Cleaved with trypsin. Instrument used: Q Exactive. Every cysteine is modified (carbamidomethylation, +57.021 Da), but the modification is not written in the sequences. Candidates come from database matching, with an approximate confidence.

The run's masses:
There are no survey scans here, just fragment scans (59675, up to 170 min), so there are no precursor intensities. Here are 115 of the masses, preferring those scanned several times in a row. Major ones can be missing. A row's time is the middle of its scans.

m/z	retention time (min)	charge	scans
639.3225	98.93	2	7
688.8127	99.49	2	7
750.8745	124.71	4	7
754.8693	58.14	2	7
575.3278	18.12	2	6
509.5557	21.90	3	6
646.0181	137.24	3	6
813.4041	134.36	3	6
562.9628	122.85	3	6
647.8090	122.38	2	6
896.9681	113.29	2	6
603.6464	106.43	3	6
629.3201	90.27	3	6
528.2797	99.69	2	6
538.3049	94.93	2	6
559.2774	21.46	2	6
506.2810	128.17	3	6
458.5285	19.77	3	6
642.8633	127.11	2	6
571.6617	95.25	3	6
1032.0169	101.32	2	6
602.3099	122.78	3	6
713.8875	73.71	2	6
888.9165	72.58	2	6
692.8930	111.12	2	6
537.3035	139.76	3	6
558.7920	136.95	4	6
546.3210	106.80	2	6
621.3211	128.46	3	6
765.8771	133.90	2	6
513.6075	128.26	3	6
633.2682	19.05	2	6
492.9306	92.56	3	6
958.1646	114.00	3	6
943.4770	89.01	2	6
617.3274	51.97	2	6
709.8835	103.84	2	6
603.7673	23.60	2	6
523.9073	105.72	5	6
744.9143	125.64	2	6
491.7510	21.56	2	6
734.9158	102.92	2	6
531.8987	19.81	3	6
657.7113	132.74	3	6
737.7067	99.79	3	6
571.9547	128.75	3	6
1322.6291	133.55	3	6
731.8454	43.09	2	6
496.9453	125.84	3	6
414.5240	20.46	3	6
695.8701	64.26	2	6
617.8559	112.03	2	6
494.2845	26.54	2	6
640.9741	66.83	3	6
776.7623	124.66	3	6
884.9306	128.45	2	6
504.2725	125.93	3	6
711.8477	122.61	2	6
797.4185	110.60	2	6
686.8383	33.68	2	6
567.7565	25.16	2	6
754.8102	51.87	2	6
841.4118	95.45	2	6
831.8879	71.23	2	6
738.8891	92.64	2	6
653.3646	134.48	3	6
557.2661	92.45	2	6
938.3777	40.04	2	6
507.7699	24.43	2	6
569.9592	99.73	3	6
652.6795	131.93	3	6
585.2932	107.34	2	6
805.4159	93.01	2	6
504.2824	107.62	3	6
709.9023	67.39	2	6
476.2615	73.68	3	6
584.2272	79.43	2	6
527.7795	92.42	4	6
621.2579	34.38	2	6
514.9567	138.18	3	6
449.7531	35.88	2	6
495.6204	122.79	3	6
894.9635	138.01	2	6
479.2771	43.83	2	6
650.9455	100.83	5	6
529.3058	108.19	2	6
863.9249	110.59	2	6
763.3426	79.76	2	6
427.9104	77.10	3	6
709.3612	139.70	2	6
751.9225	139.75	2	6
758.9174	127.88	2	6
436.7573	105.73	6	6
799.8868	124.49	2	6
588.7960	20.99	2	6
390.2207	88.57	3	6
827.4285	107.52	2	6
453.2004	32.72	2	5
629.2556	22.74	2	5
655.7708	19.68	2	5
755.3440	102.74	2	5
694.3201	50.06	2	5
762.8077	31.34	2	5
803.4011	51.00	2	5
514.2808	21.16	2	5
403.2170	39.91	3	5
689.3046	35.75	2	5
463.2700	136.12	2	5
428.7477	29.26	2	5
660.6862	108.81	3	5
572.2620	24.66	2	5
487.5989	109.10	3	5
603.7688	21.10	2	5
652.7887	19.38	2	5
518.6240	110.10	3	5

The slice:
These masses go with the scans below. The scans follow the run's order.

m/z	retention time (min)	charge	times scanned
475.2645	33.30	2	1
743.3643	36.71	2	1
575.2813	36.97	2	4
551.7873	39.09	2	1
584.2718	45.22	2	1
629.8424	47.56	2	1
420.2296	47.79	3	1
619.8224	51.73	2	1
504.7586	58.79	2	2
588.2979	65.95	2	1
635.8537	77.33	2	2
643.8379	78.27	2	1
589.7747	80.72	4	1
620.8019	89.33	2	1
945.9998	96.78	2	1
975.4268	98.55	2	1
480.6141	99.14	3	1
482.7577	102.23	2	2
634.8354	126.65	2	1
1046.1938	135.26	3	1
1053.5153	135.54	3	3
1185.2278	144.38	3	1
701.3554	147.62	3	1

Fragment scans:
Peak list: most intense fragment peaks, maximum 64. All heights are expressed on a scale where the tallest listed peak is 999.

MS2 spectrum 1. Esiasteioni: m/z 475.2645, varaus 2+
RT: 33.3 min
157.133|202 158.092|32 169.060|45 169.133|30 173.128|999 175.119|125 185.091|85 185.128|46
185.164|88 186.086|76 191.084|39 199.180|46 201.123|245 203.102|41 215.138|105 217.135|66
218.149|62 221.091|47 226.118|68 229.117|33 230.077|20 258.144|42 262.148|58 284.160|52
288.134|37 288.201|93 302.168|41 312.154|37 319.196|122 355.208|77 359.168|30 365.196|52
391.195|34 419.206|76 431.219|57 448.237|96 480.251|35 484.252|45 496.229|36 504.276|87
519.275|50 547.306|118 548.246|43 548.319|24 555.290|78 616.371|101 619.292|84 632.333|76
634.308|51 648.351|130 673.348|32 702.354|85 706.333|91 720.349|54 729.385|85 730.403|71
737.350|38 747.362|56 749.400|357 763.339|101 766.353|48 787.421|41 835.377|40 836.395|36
Best match: SLTTVETAK (prob. 95%)
Matched peaks:
173.13 a2+
185.09 internal-TT-H2O
201.12 b2+
203.10 internal-TT
215.14 internal-LT
218.15 y2+
229.12 internal-VE
284.16 b3-H2O+
302.17 b3+
319.20 y3+
448.24 y4+
547.31 y5+
648.35 y6+
749.40 y7+

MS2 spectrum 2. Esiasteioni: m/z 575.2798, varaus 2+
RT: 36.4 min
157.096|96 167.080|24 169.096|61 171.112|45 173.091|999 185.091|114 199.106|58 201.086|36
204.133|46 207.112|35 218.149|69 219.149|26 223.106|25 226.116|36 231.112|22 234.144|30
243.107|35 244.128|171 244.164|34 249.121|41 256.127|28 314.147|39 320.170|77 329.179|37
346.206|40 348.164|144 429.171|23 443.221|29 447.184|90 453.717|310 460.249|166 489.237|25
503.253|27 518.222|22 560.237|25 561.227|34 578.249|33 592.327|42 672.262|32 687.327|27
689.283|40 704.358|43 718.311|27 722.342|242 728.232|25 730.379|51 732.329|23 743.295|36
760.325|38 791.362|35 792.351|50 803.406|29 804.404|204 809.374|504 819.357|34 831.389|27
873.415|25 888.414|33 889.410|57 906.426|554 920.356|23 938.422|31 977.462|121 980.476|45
Best match: TAAPSFDNQAK (prob. 99%)
Matched peaks:
157.10 internal-PS-CO
167.08 internal-PS-H2O
169.10 internal-AP
173.09 b2+
185.09 internal-PS
218.15 y2+
226.12 b3-H2O+
243.11 internal-NQ
244.13 b3+
256.13 internal-APS
329.18 y3-NH3+
346.21 y3+
429.17 internal-DNQA
443.22 y4-NH3+
447.18 internal-PSFD
453.72 y8++
460.25 y4+
489.24 y9++
561.23 internal-PSFDN
689.28 internal-PSFDNQ
722.34 y6+
791.36 y7-H2O+
792.35 y7-NH3+
809.37 y7+
888.41 y8-H2O+
906.43 y8+
977.46 y9+

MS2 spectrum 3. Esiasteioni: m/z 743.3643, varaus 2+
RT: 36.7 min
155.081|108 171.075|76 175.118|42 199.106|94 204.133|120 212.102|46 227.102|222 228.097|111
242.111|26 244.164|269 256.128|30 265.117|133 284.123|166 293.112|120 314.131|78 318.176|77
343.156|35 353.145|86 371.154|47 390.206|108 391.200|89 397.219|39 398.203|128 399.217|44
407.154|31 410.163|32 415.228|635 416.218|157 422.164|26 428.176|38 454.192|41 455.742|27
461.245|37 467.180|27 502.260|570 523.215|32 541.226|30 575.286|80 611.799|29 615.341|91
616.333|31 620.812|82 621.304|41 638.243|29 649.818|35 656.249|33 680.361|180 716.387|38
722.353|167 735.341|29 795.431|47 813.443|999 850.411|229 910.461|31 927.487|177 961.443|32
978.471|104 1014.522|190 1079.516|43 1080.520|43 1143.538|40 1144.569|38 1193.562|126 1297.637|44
Best match: TSGPESNPTLSPNGK (prob. 99%)
Matched peaks:
155.08 internal-GP
171.08 b2-H2O+
199.11 internal-PT
204.13 y2+
212.10 internal-NP
227.10 internal-PE
228.10 b3-H2O+
242.11 internal-SGP
284.12 internal-GPE
314.13 internal-PES
318.18 y3+
343.16 b4+
371.15 internal-SGPE
397.22 y4-H2O+
398.20 y4-NH3+
415.23 y4+
428.18 internal-PESN
454.19 b5-H2O+
455.74 y9-NH3++
502.26 y5+
541.23 b6-H2O+
611.80 y12-H2O++
615.34 y6+
620.81 y12++
656.25 b7-NH3+
716.39 y7+
795.43 y8-H2O+
813.44 y8+
910.46 y9-NH3+
927.49 y9+
1014.52 y10+
1297.64 y13+

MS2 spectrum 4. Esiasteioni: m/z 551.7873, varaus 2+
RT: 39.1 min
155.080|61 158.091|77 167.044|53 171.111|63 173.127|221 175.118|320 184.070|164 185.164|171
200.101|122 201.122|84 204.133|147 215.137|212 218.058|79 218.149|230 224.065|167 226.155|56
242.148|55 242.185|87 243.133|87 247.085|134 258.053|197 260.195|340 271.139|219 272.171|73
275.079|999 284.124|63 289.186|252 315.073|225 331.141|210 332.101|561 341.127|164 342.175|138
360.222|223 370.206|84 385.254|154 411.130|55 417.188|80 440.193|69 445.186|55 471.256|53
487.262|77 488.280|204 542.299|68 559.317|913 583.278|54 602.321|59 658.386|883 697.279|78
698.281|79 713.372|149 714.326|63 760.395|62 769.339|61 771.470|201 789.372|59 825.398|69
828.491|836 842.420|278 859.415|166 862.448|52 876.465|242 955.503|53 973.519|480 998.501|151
Best match: NCGLVAQAAAK (prob. 99%)
Matched peaks:
171.11 internal-GL
200.10 internal-AQ
201.12 y2-NH3+
218.06 internal-CG
218.15 y2+
247.09 a2+
258.05 b2-NH3+
271.14 internal-AQA
275.08 b2+
289.19 y3+
315.07 b3-NH3+
331.14 internal-CGL
332.10 b3+
342.18 internal-AQAA
360.22 y4+
370.21 internal-VAQA
417.19 a4+
445.19 b4+
471.26 y5-NH3+
488.28 y5+
559.32 y6+
658.39 y7+
771.47 y8+
828.49 y9+

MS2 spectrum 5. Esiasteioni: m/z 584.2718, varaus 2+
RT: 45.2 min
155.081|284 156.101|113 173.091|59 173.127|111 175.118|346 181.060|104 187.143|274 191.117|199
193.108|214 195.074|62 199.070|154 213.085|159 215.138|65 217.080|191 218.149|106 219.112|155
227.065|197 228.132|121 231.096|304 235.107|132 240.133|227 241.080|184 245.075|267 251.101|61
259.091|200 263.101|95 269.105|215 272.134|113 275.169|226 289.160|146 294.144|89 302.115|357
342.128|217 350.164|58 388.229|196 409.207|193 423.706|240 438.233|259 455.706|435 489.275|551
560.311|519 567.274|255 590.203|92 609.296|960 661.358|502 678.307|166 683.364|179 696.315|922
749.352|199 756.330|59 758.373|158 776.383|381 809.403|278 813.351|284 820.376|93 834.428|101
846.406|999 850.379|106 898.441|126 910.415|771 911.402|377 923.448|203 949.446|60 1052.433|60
Best match: EDFDTATVNR (prob. 90%)
Matched peaks:
175.12 y1+
217.08 a2+
227.07 b2-H2O+
245.08 b2+
272.13 y2-NH3+
289.16 y2+
388.23 y3+
489.28 y4+
560.31 y5+
590.20 b5-H2O+
661.36 y6+
758.37 y7-H2O+
776.38 y7+
923.45 y8+

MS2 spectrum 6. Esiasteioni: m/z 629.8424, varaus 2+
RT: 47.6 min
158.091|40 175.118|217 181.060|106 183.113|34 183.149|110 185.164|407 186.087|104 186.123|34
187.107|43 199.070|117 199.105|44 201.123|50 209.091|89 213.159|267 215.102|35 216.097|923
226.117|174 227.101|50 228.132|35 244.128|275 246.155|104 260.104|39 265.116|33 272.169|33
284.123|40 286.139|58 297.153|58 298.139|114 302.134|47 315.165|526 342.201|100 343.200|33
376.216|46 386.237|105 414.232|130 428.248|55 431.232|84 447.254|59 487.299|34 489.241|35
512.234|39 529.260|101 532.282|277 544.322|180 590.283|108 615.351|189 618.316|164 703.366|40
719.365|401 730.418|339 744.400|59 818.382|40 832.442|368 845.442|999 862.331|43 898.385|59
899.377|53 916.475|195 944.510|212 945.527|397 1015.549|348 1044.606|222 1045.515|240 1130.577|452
Best match: KDAVDVVTANAR (prob. 99%)
Matched peaks:
158.09 y1-NH3+
175.12 y1+
183.11 internal-VT-H2O
186.09 internal-AN
187.11 internal-VD-CO
201.12 internal-VT
215.10 internal-VD
226.12 b2-H2O+
227.10 b2-NH3+
244.13 b2+
246.16 y2+
286.14 internal-DAV
297.15 b3-H2O+
298.14 b3-NH3+
315.17 b3+
386.24 a4+
414.23 b4+
431.23 y4+
512.23 b5-NH3+
529.26 b5+
532.28 y5+
730.42 y7+
845.44 y8+
944.51 y9+
1015.55 y10+
1130.58 y11+

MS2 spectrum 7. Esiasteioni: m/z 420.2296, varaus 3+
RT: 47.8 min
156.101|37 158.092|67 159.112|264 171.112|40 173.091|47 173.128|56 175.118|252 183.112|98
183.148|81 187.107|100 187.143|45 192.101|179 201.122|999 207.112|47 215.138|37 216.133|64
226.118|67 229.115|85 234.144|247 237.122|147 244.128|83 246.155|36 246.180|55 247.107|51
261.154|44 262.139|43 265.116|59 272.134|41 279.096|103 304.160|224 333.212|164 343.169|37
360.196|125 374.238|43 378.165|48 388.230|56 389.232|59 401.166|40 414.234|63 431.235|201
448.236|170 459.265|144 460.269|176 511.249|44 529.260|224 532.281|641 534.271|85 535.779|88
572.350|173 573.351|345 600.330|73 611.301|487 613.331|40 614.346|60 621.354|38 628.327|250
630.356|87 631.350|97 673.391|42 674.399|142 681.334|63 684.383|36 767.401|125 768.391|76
Same neutral mass as scan 6, in a different charge state and at about the same time. Shared peaks include scan 6's b2+, b4+, b5+, y1+, y2+, y4+ and y5+.
Best match: KDAVDVVTANAR (prob. 99%)
Matched peaks:
158.09 y1-NH3+
175.12 y1+
216.13 a2+
226.12 b2-H2O+
244.13 b2+
246.16 y2+
343.17 y3-NH3+
360.20 y3+
401.17 internal-DAVD
414.23 b4+
431.24 y4+
511.25 b5-H2O+
529.26 b5+
532.28 y5+
534.27 b11-NH3++
600.33 a6+
611.30 b6-NH3+
628.33 b6+
631.35 y6+

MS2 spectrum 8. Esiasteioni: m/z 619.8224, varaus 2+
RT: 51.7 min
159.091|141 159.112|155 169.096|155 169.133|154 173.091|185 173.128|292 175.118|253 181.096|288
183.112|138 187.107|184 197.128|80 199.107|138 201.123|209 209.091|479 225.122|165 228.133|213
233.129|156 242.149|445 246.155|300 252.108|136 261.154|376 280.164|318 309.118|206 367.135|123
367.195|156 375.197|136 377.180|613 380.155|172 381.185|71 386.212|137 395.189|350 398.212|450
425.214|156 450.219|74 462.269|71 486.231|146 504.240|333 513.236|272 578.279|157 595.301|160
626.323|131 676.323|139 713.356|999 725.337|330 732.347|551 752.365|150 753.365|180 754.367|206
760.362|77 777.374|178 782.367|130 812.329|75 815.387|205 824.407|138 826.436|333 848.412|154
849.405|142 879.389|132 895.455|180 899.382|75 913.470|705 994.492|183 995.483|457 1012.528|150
Best match: EPVSLSLDHNK (prob. 99%)
Matched peaks:
199.11 a2+
209.09 b2-H2O+
261.15 y2+
367.14 internal-DHN
381.19 y3-NH3+
395.19 b4-H2O+
398.21 y3+
513.24 y4+
595.30 b6-H2O+
626.32 y5+
713.36 y6+
826.44 y7+
895.46 y8-H2O+
913.47 y8+
1012.53 y9+

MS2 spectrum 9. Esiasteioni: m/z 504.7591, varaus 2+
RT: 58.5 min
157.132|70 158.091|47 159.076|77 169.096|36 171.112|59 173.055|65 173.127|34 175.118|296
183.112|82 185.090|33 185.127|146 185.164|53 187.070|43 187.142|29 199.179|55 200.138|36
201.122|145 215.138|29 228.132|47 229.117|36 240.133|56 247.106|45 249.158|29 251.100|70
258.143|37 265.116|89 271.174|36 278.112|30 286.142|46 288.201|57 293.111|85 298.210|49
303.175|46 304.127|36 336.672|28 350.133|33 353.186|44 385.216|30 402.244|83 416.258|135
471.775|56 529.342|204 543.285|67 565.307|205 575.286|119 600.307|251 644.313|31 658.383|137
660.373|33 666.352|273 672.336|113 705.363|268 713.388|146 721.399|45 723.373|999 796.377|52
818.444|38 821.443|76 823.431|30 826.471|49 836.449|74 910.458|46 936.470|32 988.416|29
Best match: GDIGTYNLR (prob. 99%)
Matched peaks:
158.09 y1-NH3+
159.08 internal-GT
171.11 internal-IG
173.06 b2+
175.12 y1+
200.14 internal-NL-CO
201.12 internal-DI-CO
228.13 internal-NL
229.12 internal-DI
247.11 internal-TY-H2O
258.14 a3+
265.12 internal-TY
271.17 y2-NH3+
278.11 internal-YN
288.20 y2+
353.19 y6-H2O++
385.22 y3-NH3+
402.24 y3+
565.31 y4+
666.35 y5+
705.36 y6-H2O+
723.37 y6+
818.44 y7-H2O+
836.45 y7+

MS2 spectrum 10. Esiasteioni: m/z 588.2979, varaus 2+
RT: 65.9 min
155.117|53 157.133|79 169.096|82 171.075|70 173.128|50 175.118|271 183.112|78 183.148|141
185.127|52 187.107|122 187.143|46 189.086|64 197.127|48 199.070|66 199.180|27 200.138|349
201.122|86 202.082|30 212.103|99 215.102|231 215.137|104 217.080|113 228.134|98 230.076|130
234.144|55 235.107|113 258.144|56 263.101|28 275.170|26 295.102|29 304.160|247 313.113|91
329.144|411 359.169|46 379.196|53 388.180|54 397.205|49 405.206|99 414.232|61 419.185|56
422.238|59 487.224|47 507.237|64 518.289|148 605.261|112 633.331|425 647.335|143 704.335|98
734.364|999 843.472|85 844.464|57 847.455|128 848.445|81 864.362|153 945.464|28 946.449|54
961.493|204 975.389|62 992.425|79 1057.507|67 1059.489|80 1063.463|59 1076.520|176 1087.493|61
Best match: VDNISELTER (prob. 99%)
Matched peaks:
173.13 internal-IS-CO
175.12 y1+
183.11 internal-IS-H2O
187.11 a2+
187.14 internal-LT-CO
189.09 internal-SE-CO
197.13 internal-LT-H2O
199.07 internal-SE-H2O
200.14 internal-NI-CO
201.12 internal-IS
202.08 internal-DN-CO
215.10 b2+
215.14 internal-LT
217.08 internal-SE
228.13 internal-NI
230.08 internal-DN
304.16 y2+
329.14 b3+
359.17 y6-NH3++
388.18 y3-NH3+
405.21 y3+
518.29 y4+
647.34 y5+
734.36 y6+
847.46 y7+
961.49 y8+
1059.49 y9-NH3+
1076.52 y9+

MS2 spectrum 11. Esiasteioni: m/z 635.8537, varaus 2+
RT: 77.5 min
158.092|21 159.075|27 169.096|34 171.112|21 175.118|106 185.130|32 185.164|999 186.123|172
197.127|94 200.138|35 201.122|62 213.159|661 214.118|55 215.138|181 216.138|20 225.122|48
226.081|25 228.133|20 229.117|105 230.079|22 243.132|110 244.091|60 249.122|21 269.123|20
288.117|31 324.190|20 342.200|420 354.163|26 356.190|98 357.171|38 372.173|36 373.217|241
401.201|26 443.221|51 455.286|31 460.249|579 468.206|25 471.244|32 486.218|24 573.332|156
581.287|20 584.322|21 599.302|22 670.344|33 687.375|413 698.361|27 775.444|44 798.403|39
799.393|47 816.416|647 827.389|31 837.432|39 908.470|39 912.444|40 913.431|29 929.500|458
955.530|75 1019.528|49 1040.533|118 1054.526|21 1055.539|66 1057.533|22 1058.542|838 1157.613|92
Best match: LVEIENISPTR (prob. 99%)
Matched peaks:
158.09 y1-NH3+
175.12 y1+
185.16 a2+
200.14 internal-NI-CO
201.12 internal-IS
213.16 b2+
215.14 internal-EI-CO
225.12 internal-EI-H2O
226.08 internal-EN-H2O
228.13 internal-NI
229.12 internal-VE
243.13 internal-EI
244.09 internal-EN
324.19 b3-H2O+
342.20 b3+
354.16 internal-EIE-H2O
356.19 y3-NH3+
372.17 internal-EIE
373.22 y3+
443.22 y4-NH3+
455.29 b4+
460.25 y4+
471.24 internal-VEIE
486.22 internal-EIEN
573.33 y5+
584.32 b5+
670.34 y6-NH3+
687.38 y6+
698.36 b6+
798.40 y7-H2O+
799.39 y7-NH3+
816.42 y7+
929.50 y8+
1040.53 y9-H2O+
1058.54 y9+
1157.61 y10+

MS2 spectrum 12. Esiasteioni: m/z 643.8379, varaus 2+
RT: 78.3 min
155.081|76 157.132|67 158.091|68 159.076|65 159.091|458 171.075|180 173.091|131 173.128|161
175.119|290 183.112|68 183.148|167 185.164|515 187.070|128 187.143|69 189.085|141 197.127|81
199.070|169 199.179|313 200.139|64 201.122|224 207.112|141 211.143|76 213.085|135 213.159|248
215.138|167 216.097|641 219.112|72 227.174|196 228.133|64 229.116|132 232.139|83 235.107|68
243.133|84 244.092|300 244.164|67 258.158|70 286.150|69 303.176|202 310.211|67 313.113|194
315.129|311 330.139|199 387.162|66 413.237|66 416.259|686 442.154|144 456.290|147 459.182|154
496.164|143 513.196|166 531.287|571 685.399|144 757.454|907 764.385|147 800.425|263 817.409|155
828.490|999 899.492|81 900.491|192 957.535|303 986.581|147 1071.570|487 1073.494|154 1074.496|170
Best match: TNNEAIIDIAGR (prob. 99%)
Matched peaks:
158.09 y1-NH3+
175.12 y1+
199.07 b2-NH3+
199.18 internal-II-CO
201.12 internal-ID-CO
216.10 b2+
227.17 internal-II
229.12 internal-ID
232.14 y2+
244.09 internal-NE
286.15 y3-NH3+
303.18 y3+
313.11 b3-NH3+
315.13 internal-NEA
330.14 b3+
413.24 internal-AIID
416.26 y4+
442.15 b4-NH3+
459.18 b4+
513.20 b5-NH3+
531.29 y5+
757.45 y7+
828.49 y8+
957.54 y9+
1071.57 y10+

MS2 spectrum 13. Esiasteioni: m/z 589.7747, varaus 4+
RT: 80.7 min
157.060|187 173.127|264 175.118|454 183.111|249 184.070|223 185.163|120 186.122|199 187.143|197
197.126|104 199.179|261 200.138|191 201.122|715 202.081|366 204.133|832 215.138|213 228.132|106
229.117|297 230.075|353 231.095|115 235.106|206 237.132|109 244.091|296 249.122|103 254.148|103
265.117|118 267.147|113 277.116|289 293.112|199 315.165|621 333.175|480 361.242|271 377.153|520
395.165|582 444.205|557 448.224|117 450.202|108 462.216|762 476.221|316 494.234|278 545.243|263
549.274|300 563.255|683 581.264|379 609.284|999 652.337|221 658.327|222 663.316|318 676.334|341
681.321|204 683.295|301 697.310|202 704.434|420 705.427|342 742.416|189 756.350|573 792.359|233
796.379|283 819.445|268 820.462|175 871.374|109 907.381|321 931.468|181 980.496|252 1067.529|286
Best match: EQHVSIPSHQVNEDFFEEGK (prob. 90%)
Matched peaks:
173.13 internal-SI-CO
183.11 internal-SI-H2O
186.12 y2-H2O+
200.14 internal-QV-CO
201.12 internal-SI
204.13 y2+
228.13 internal-QV
237.13 internal-HV
244.09 internal-NE
249.12 internal-FE-CO
277.12 internal-FE
315.17 y3-H2O+
333.18 y3+
377.15 b3-H2O+
395.17 b3+
444.21 y4-H2O+
462.22 y4+
476.22 b4-H2O+
494.23 b4+
549.27 internal-PSHQV
563.26 b5-H2O+
581.26 b5+
609.28 y5+
663.32 internal-PSHQVN
676.33 b6-H2O+
756.35 y6+
792.36 b14-NH3++
871.37 y7+

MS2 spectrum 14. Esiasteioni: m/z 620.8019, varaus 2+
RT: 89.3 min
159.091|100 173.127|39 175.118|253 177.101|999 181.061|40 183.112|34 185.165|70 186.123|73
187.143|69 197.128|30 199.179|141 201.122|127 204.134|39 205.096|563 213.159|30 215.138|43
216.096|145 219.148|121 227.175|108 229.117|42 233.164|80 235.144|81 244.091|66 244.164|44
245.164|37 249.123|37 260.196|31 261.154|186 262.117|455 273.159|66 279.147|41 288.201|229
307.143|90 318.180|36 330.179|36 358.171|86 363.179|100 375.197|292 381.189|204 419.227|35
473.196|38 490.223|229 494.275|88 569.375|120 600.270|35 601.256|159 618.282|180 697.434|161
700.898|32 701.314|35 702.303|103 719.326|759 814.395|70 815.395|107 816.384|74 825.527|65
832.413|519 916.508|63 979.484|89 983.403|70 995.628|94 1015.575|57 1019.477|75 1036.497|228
Best match: GFGFLTQDNGGK (prob. 99%)
Matched peaks:
177.10 a2+
186.12 y2-H2O+
187.14 internal-LT-CO
197.13 internal-LT-H2O
204.13 y2+
205.10 b2+
215.14 internal-LT
216.10 internal-QD-CO
244.09 internal-QD
261.15 y3+
262.12 b3+
318.18 internal-GFL
358.17 y4-NH3+
375.20 y4+
419.23 internal-GFLT
473.20 y5-NH3+
490.22 y5+
600.27 y6-H2O+
601.26 y6-NH3+
618.28 y6+
701.31 y7-H2O+
702.30 y7-NH3+
719.33 y7+
814.40 y8-H2O+
832.41 y8+
979.48 y9+
1019.48 y10-NH3+
1036.50 y10+

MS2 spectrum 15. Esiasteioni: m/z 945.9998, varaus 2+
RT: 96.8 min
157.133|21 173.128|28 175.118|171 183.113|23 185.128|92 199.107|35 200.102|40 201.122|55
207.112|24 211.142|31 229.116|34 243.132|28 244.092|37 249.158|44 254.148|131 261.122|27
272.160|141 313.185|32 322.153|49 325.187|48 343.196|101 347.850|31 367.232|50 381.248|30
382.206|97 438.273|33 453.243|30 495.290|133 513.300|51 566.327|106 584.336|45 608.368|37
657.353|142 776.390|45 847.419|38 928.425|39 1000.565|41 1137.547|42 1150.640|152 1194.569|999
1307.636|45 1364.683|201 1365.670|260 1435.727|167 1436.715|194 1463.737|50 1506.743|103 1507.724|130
Best match: LASLAAGLPYSASGQTIDR (prob. 99%)
Matched peaks:
157.13 a2+
173.13 internal-SL-CO
175.12 y1+
183.11 internal-SL-H2O
185.13 b2+
200.10 internal-AAG
201.12 internal-SL
211.14 internal-LP
229.12 internal-ID
254.15 b3-H2O+
261.12 internal-PY
272.16 b3+
313.19 internal-LAAG
325.19 internal-QTI-H2O
343.20 internal-QTI
367.23 b4-H2O+
438.27 b5-H2O+
566.33 b7-H2O+
584.34 b7+
776.39 y7+
847.42 y8+
1194.57 y11+
1307.64 y12+
1364.68 y13+
1435.73 y14+
1506.74 y15+

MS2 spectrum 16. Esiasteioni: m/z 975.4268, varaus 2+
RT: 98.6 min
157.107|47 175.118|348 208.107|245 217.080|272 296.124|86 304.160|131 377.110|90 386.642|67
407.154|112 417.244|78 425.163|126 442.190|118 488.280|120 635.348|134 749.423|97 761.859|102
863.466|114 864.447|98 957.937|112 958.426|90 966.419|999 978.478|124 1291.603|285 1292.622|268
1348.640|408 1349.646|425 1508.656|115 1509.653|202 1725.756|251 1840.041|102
Best match: QPSECGPSEDDIFAIER (prob. 99%)
Matched peaks:
157.11 y1-H2O+
175.12 y1+
208.11 b2-H2O+
217.08 internal-SE
296.12 b3-NH3+
304.16 y2+
377.11 internal-SEC
417.24 y3+
425.16 b4-NH3+
442.19 b4+
488.28 y4+
635.35 y5+
863.47 y7+
966.42 p-H2O++
978.48 y8+
1291.60 y11+
1348.64 y12+
1349.65 y12+ isotope
1508.66 y13+
1509.65 y13+ isotope

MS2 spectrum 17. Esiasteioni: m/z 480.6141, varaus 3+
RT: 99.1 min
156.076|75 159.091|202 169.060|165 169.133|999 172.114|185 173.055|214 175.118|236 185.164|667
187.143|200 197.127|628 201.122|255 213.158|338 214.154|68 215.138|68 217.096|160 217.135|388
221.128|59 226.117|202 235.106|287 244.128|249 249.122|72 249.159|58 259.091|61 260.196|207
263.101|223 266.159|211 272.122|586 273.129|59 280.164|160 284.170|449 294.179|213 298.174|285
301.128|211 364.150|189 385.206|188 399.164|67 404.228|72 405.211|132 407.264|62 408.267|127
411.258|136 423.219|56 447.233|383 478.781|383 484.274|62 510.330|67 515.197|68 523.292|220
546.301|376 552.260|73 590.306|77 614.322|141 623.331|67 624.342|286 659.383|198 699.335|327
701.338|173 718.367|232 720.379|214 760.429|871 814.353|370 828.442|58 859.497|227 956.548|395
Best match: DGVLVPVTIVYHK (prob. 99%)
Matched peaks:
173.06 b2+
244.13 a3+
266.16 y2-H2O+
272.12 b3+
280.16 internal-PVT-H2O
284.17 y2+
298.17 internal-PVT
385.21 b4+
411.26 internal-PVTI
447.23 y3+
478.78 y8++
484.27 b5+
510.33 internal-PVTIV
546.30 y4+
659.38 y5+
760.43 y6+
859.50 y7+
956.55 y8+

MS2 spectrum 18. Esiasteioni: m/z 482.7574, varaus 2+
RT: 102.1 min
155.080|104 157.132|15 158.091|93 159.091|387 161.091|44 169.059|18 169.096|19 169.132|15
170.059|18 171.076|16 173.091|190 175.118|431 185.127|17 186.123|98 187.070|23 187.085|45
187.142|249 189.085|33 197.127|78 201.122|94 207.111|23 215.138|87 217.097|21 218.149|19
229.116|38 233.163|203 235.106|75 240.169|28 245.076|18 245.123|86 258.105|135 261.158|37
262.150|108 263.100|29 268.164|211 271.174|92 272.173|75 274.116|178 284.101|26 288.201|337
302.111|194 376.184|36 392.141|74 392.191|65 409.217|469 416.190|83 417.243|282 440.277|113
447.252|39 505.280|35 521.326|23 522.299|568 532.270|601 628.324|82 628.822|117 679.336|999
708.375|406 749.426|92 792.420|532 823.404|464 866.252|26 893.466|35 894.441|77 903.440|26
Best match: ATLFDELR (prob. 99%)
Matched peaks:
155.08 b2-H2O+
158.09 y1-NH3+
173.09 b2+
175.12 y1+
187.14 internal-TL-CO
197.13 internal-TL-H2O
215.14 internal-TL
233.16 internal-LF-CO
235.11 internal-FD-CO
245.08 internal-DE
261.16 internal-LF
263.10 internal-FD
268.16 b3-H2O+
271.17 y2-NH3+
288.20 y2+
376.18 internal-LFD
392.14 internal-FDE
417.24 y3+
532.27 y4+
679.34 y5+
792.42 y6+
893.47 y7+

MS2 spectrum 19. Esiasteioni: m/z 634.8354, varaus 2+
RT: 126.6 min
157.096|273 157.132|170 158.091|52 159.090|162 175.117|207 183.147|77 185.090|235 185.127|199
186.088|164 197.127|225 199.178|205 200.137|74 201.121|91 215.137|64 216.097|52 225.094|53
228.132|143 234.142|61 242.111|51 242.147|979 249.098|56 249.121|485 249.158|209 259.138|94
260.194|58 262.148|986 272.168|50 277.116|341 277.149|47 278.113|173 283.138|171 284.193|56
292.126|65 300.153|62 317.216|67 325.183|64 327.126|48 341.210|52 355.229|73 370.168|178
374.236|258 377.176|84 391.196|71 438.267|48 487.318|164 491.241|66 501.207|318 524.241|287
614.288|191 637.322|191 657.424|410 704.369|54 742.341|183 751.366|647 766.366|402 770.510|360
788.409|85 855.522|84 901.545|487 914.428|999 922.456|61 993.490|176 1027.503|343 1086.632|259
Best match: GALLYNIFDSR (prob. 99%)
Matched peaks:
158.09 y1-NH3+
175.12 y1+
242.15 b3+
262.15 y2+
355.23 b4+
377.18 y3+
391.20 internal-LYN
524.24 y4+
637.32 y5+
751.37 y6+
914.43 y7+
1027.50 y8+

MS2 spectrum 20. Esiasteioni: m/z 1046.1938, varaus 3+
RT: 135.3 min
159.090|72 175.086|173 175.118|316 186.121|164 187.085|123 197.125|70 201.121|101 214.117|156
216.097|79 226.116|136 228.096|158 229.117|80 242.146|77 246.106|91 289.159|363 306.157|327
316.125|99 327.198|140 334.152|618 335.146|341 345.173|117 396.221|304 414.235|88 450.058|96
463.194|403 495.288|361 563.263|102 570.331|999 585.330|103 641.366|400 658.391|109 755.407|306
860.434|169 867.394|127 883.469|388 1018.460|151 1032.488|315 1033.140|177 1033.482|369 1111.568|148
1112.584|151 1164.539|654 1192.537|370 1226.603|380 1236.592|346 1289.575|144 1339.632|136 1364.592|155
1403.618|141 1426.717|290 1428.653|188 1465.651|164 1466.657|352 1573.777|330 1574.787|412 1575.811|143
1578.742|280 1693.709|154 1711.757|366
Best match: SSAVSTSVFGATGPQSVFSLDDIQNAPAINR (prob. 90%)
Matched peaks:
175.12 y1+
228.10 b3-H2O+
246.11 b3+
289.16 y2+
345.17 b4+
396.22 internal-PAIN
570.33 y5+
641.37 y6+
755.41 y7+
883.47 y8+
1111.57 y10+
1226.60 y11+
1426.72 y13+
1573.78 y14+
1574.79 y14+ isotope

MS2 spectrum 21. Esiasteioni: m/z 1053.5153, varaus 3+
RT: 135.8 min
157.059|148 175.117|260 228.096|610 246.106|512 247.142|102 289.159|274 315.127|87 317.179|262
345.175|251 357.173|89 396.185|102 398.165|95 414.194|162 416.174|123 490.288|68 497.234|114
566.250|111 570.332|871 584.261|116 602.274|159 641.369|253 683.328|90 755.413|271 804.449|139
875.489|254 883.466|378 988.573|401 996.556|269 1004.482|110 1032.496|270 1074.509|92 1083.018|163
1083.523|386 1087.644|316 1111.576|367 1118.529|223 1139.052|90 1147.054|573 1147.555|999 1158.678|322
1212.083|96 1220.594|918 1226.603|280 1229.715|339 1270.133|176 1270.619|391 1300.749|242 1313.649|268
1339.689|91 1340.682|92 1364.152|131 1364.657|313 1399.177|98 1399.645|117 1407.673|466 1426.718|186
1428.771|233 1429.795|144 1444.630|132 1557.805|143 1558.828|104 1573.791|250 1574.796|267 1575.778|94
Best match: unidentified

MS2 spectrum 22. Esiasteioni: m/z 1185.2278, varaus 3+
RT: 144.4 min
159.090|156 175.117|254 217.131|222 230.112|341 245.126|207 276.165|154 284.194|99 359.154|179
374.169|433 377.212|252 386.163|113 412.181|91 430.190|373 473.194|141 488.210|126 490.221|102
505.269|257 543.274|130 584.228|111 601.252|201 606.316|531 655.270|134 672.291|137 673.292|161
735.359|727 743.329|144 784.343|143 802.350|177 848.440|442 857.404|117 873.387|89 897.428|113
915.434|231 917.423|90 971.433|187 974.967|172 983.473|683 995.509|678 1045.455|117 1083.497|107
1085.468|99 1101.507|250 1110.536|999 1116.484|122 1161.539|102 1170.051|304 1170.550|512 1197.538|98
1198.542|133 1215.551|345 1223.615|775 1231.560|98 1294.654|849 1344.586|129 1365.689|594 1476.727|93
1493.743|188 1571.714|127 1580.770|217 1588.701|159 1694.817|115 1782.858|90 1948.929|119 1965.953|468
Best match: TQEAIDSGLWNPFEPSSNSQAALDFIETQTTR (prob. 99%)
Matched peaks:
159.09 immonium W
175.12 y1+
217.13 internal-PF-CO
230.11 b2+
245.13 internal-PF
276.17 y2+
359.15 b3+
374.17 internal-PFE
377.21 y3+
386.16 internal-PSSN
412.18 b4-H2O+
430.19 b4+
473.19 internal-PSSNS
488.21 internal-NPFE
505.27 y4+
543.27 b5+
601.25 internal-PSSNSQ
606.32 y5+
735.36 y6+
784.34 b8-H2O+
802.35 b8+
848.44 y7+
897.43 b9-H2O+
915.43 b9+
974.97 y18-NH3++
983.47 y18++
995.51 y8+
1083.50 b10-H2O+
1101.51 b10+
1110.54 y9+
1161.54 y21-NH3++
1170.05 y21++
1170.55 y21++ isotope
1197.54 b11-H2O+
1198.54 b11-NH3+
1215.55 b11+
1223.62 y10+
1294.65 y11+
1365.69 y12+
1476.73 y13-NH3+
1493.74 y13+
1580.77 y14+
1588.70 b14+
1694.82 y15+
1948.93 y18-NH3+
1965.95 y18+

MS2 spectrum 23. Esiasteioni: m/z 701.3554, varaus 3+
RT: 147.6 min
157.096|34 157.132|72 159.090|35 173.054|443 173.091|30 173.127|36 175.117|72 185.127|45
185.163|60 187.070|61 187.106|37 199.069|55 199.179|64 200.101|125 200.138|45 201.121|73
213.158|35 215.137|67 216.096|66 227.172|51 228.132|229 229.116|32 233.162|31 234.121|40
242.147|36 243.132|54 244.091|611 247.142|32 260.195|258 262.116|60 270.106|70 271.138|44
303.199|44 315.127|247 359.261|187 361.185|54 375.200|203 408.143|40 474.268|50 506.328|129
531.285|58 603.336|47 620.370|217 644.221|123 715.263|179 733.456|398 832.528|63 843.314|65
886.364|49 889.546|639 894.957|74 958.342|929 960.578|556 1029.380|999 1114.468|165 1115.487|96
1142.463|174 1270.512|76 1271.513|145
Best match: not identified

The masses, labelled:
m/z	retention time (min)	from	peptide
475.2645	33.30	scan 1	SLTTVETAK
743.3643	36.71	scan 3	TSGPESNPTLSPNGK
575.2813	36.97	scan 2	TAAPSFDNQAK
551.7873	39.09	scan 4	NCGLVAQAAAK
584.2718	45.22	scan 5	EDFDTATVNR
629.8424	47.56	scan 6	KDAVDVVTANAR
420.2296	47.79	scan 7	KDAVDVVTANAR
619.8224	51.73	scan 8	EPVSLSLDHNK
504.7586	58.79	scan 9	GDIGTYNLR
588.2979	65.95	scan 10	VDNISELTER
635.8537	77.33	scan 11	LVEIENISPTR
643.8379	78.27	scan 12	TNNEAIIDIAGR
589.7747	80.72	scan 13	EQHVSIPSHQVNEDFFEEGK
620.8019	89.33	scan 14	GFGFLTQDNGGK
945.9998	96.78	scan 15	LASLAAGLPYSASGQTIDR
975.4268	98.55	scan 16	QPSECGPSEDDIFAIER
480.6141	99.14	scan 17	DGVLVPVTIVYHK
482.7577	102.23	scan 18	ATLFDELR
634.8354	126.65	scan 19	GALLYNIFDSR
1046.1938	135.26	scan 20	SSAVSTSVFGATGPQSVFSLDDIQNAPAINR
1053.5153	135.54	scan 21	unassigned
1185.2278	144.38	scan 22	TQEAIDSGLWNPFEPSSNSQAALDFIETQTTR
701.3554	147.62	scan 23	unassigned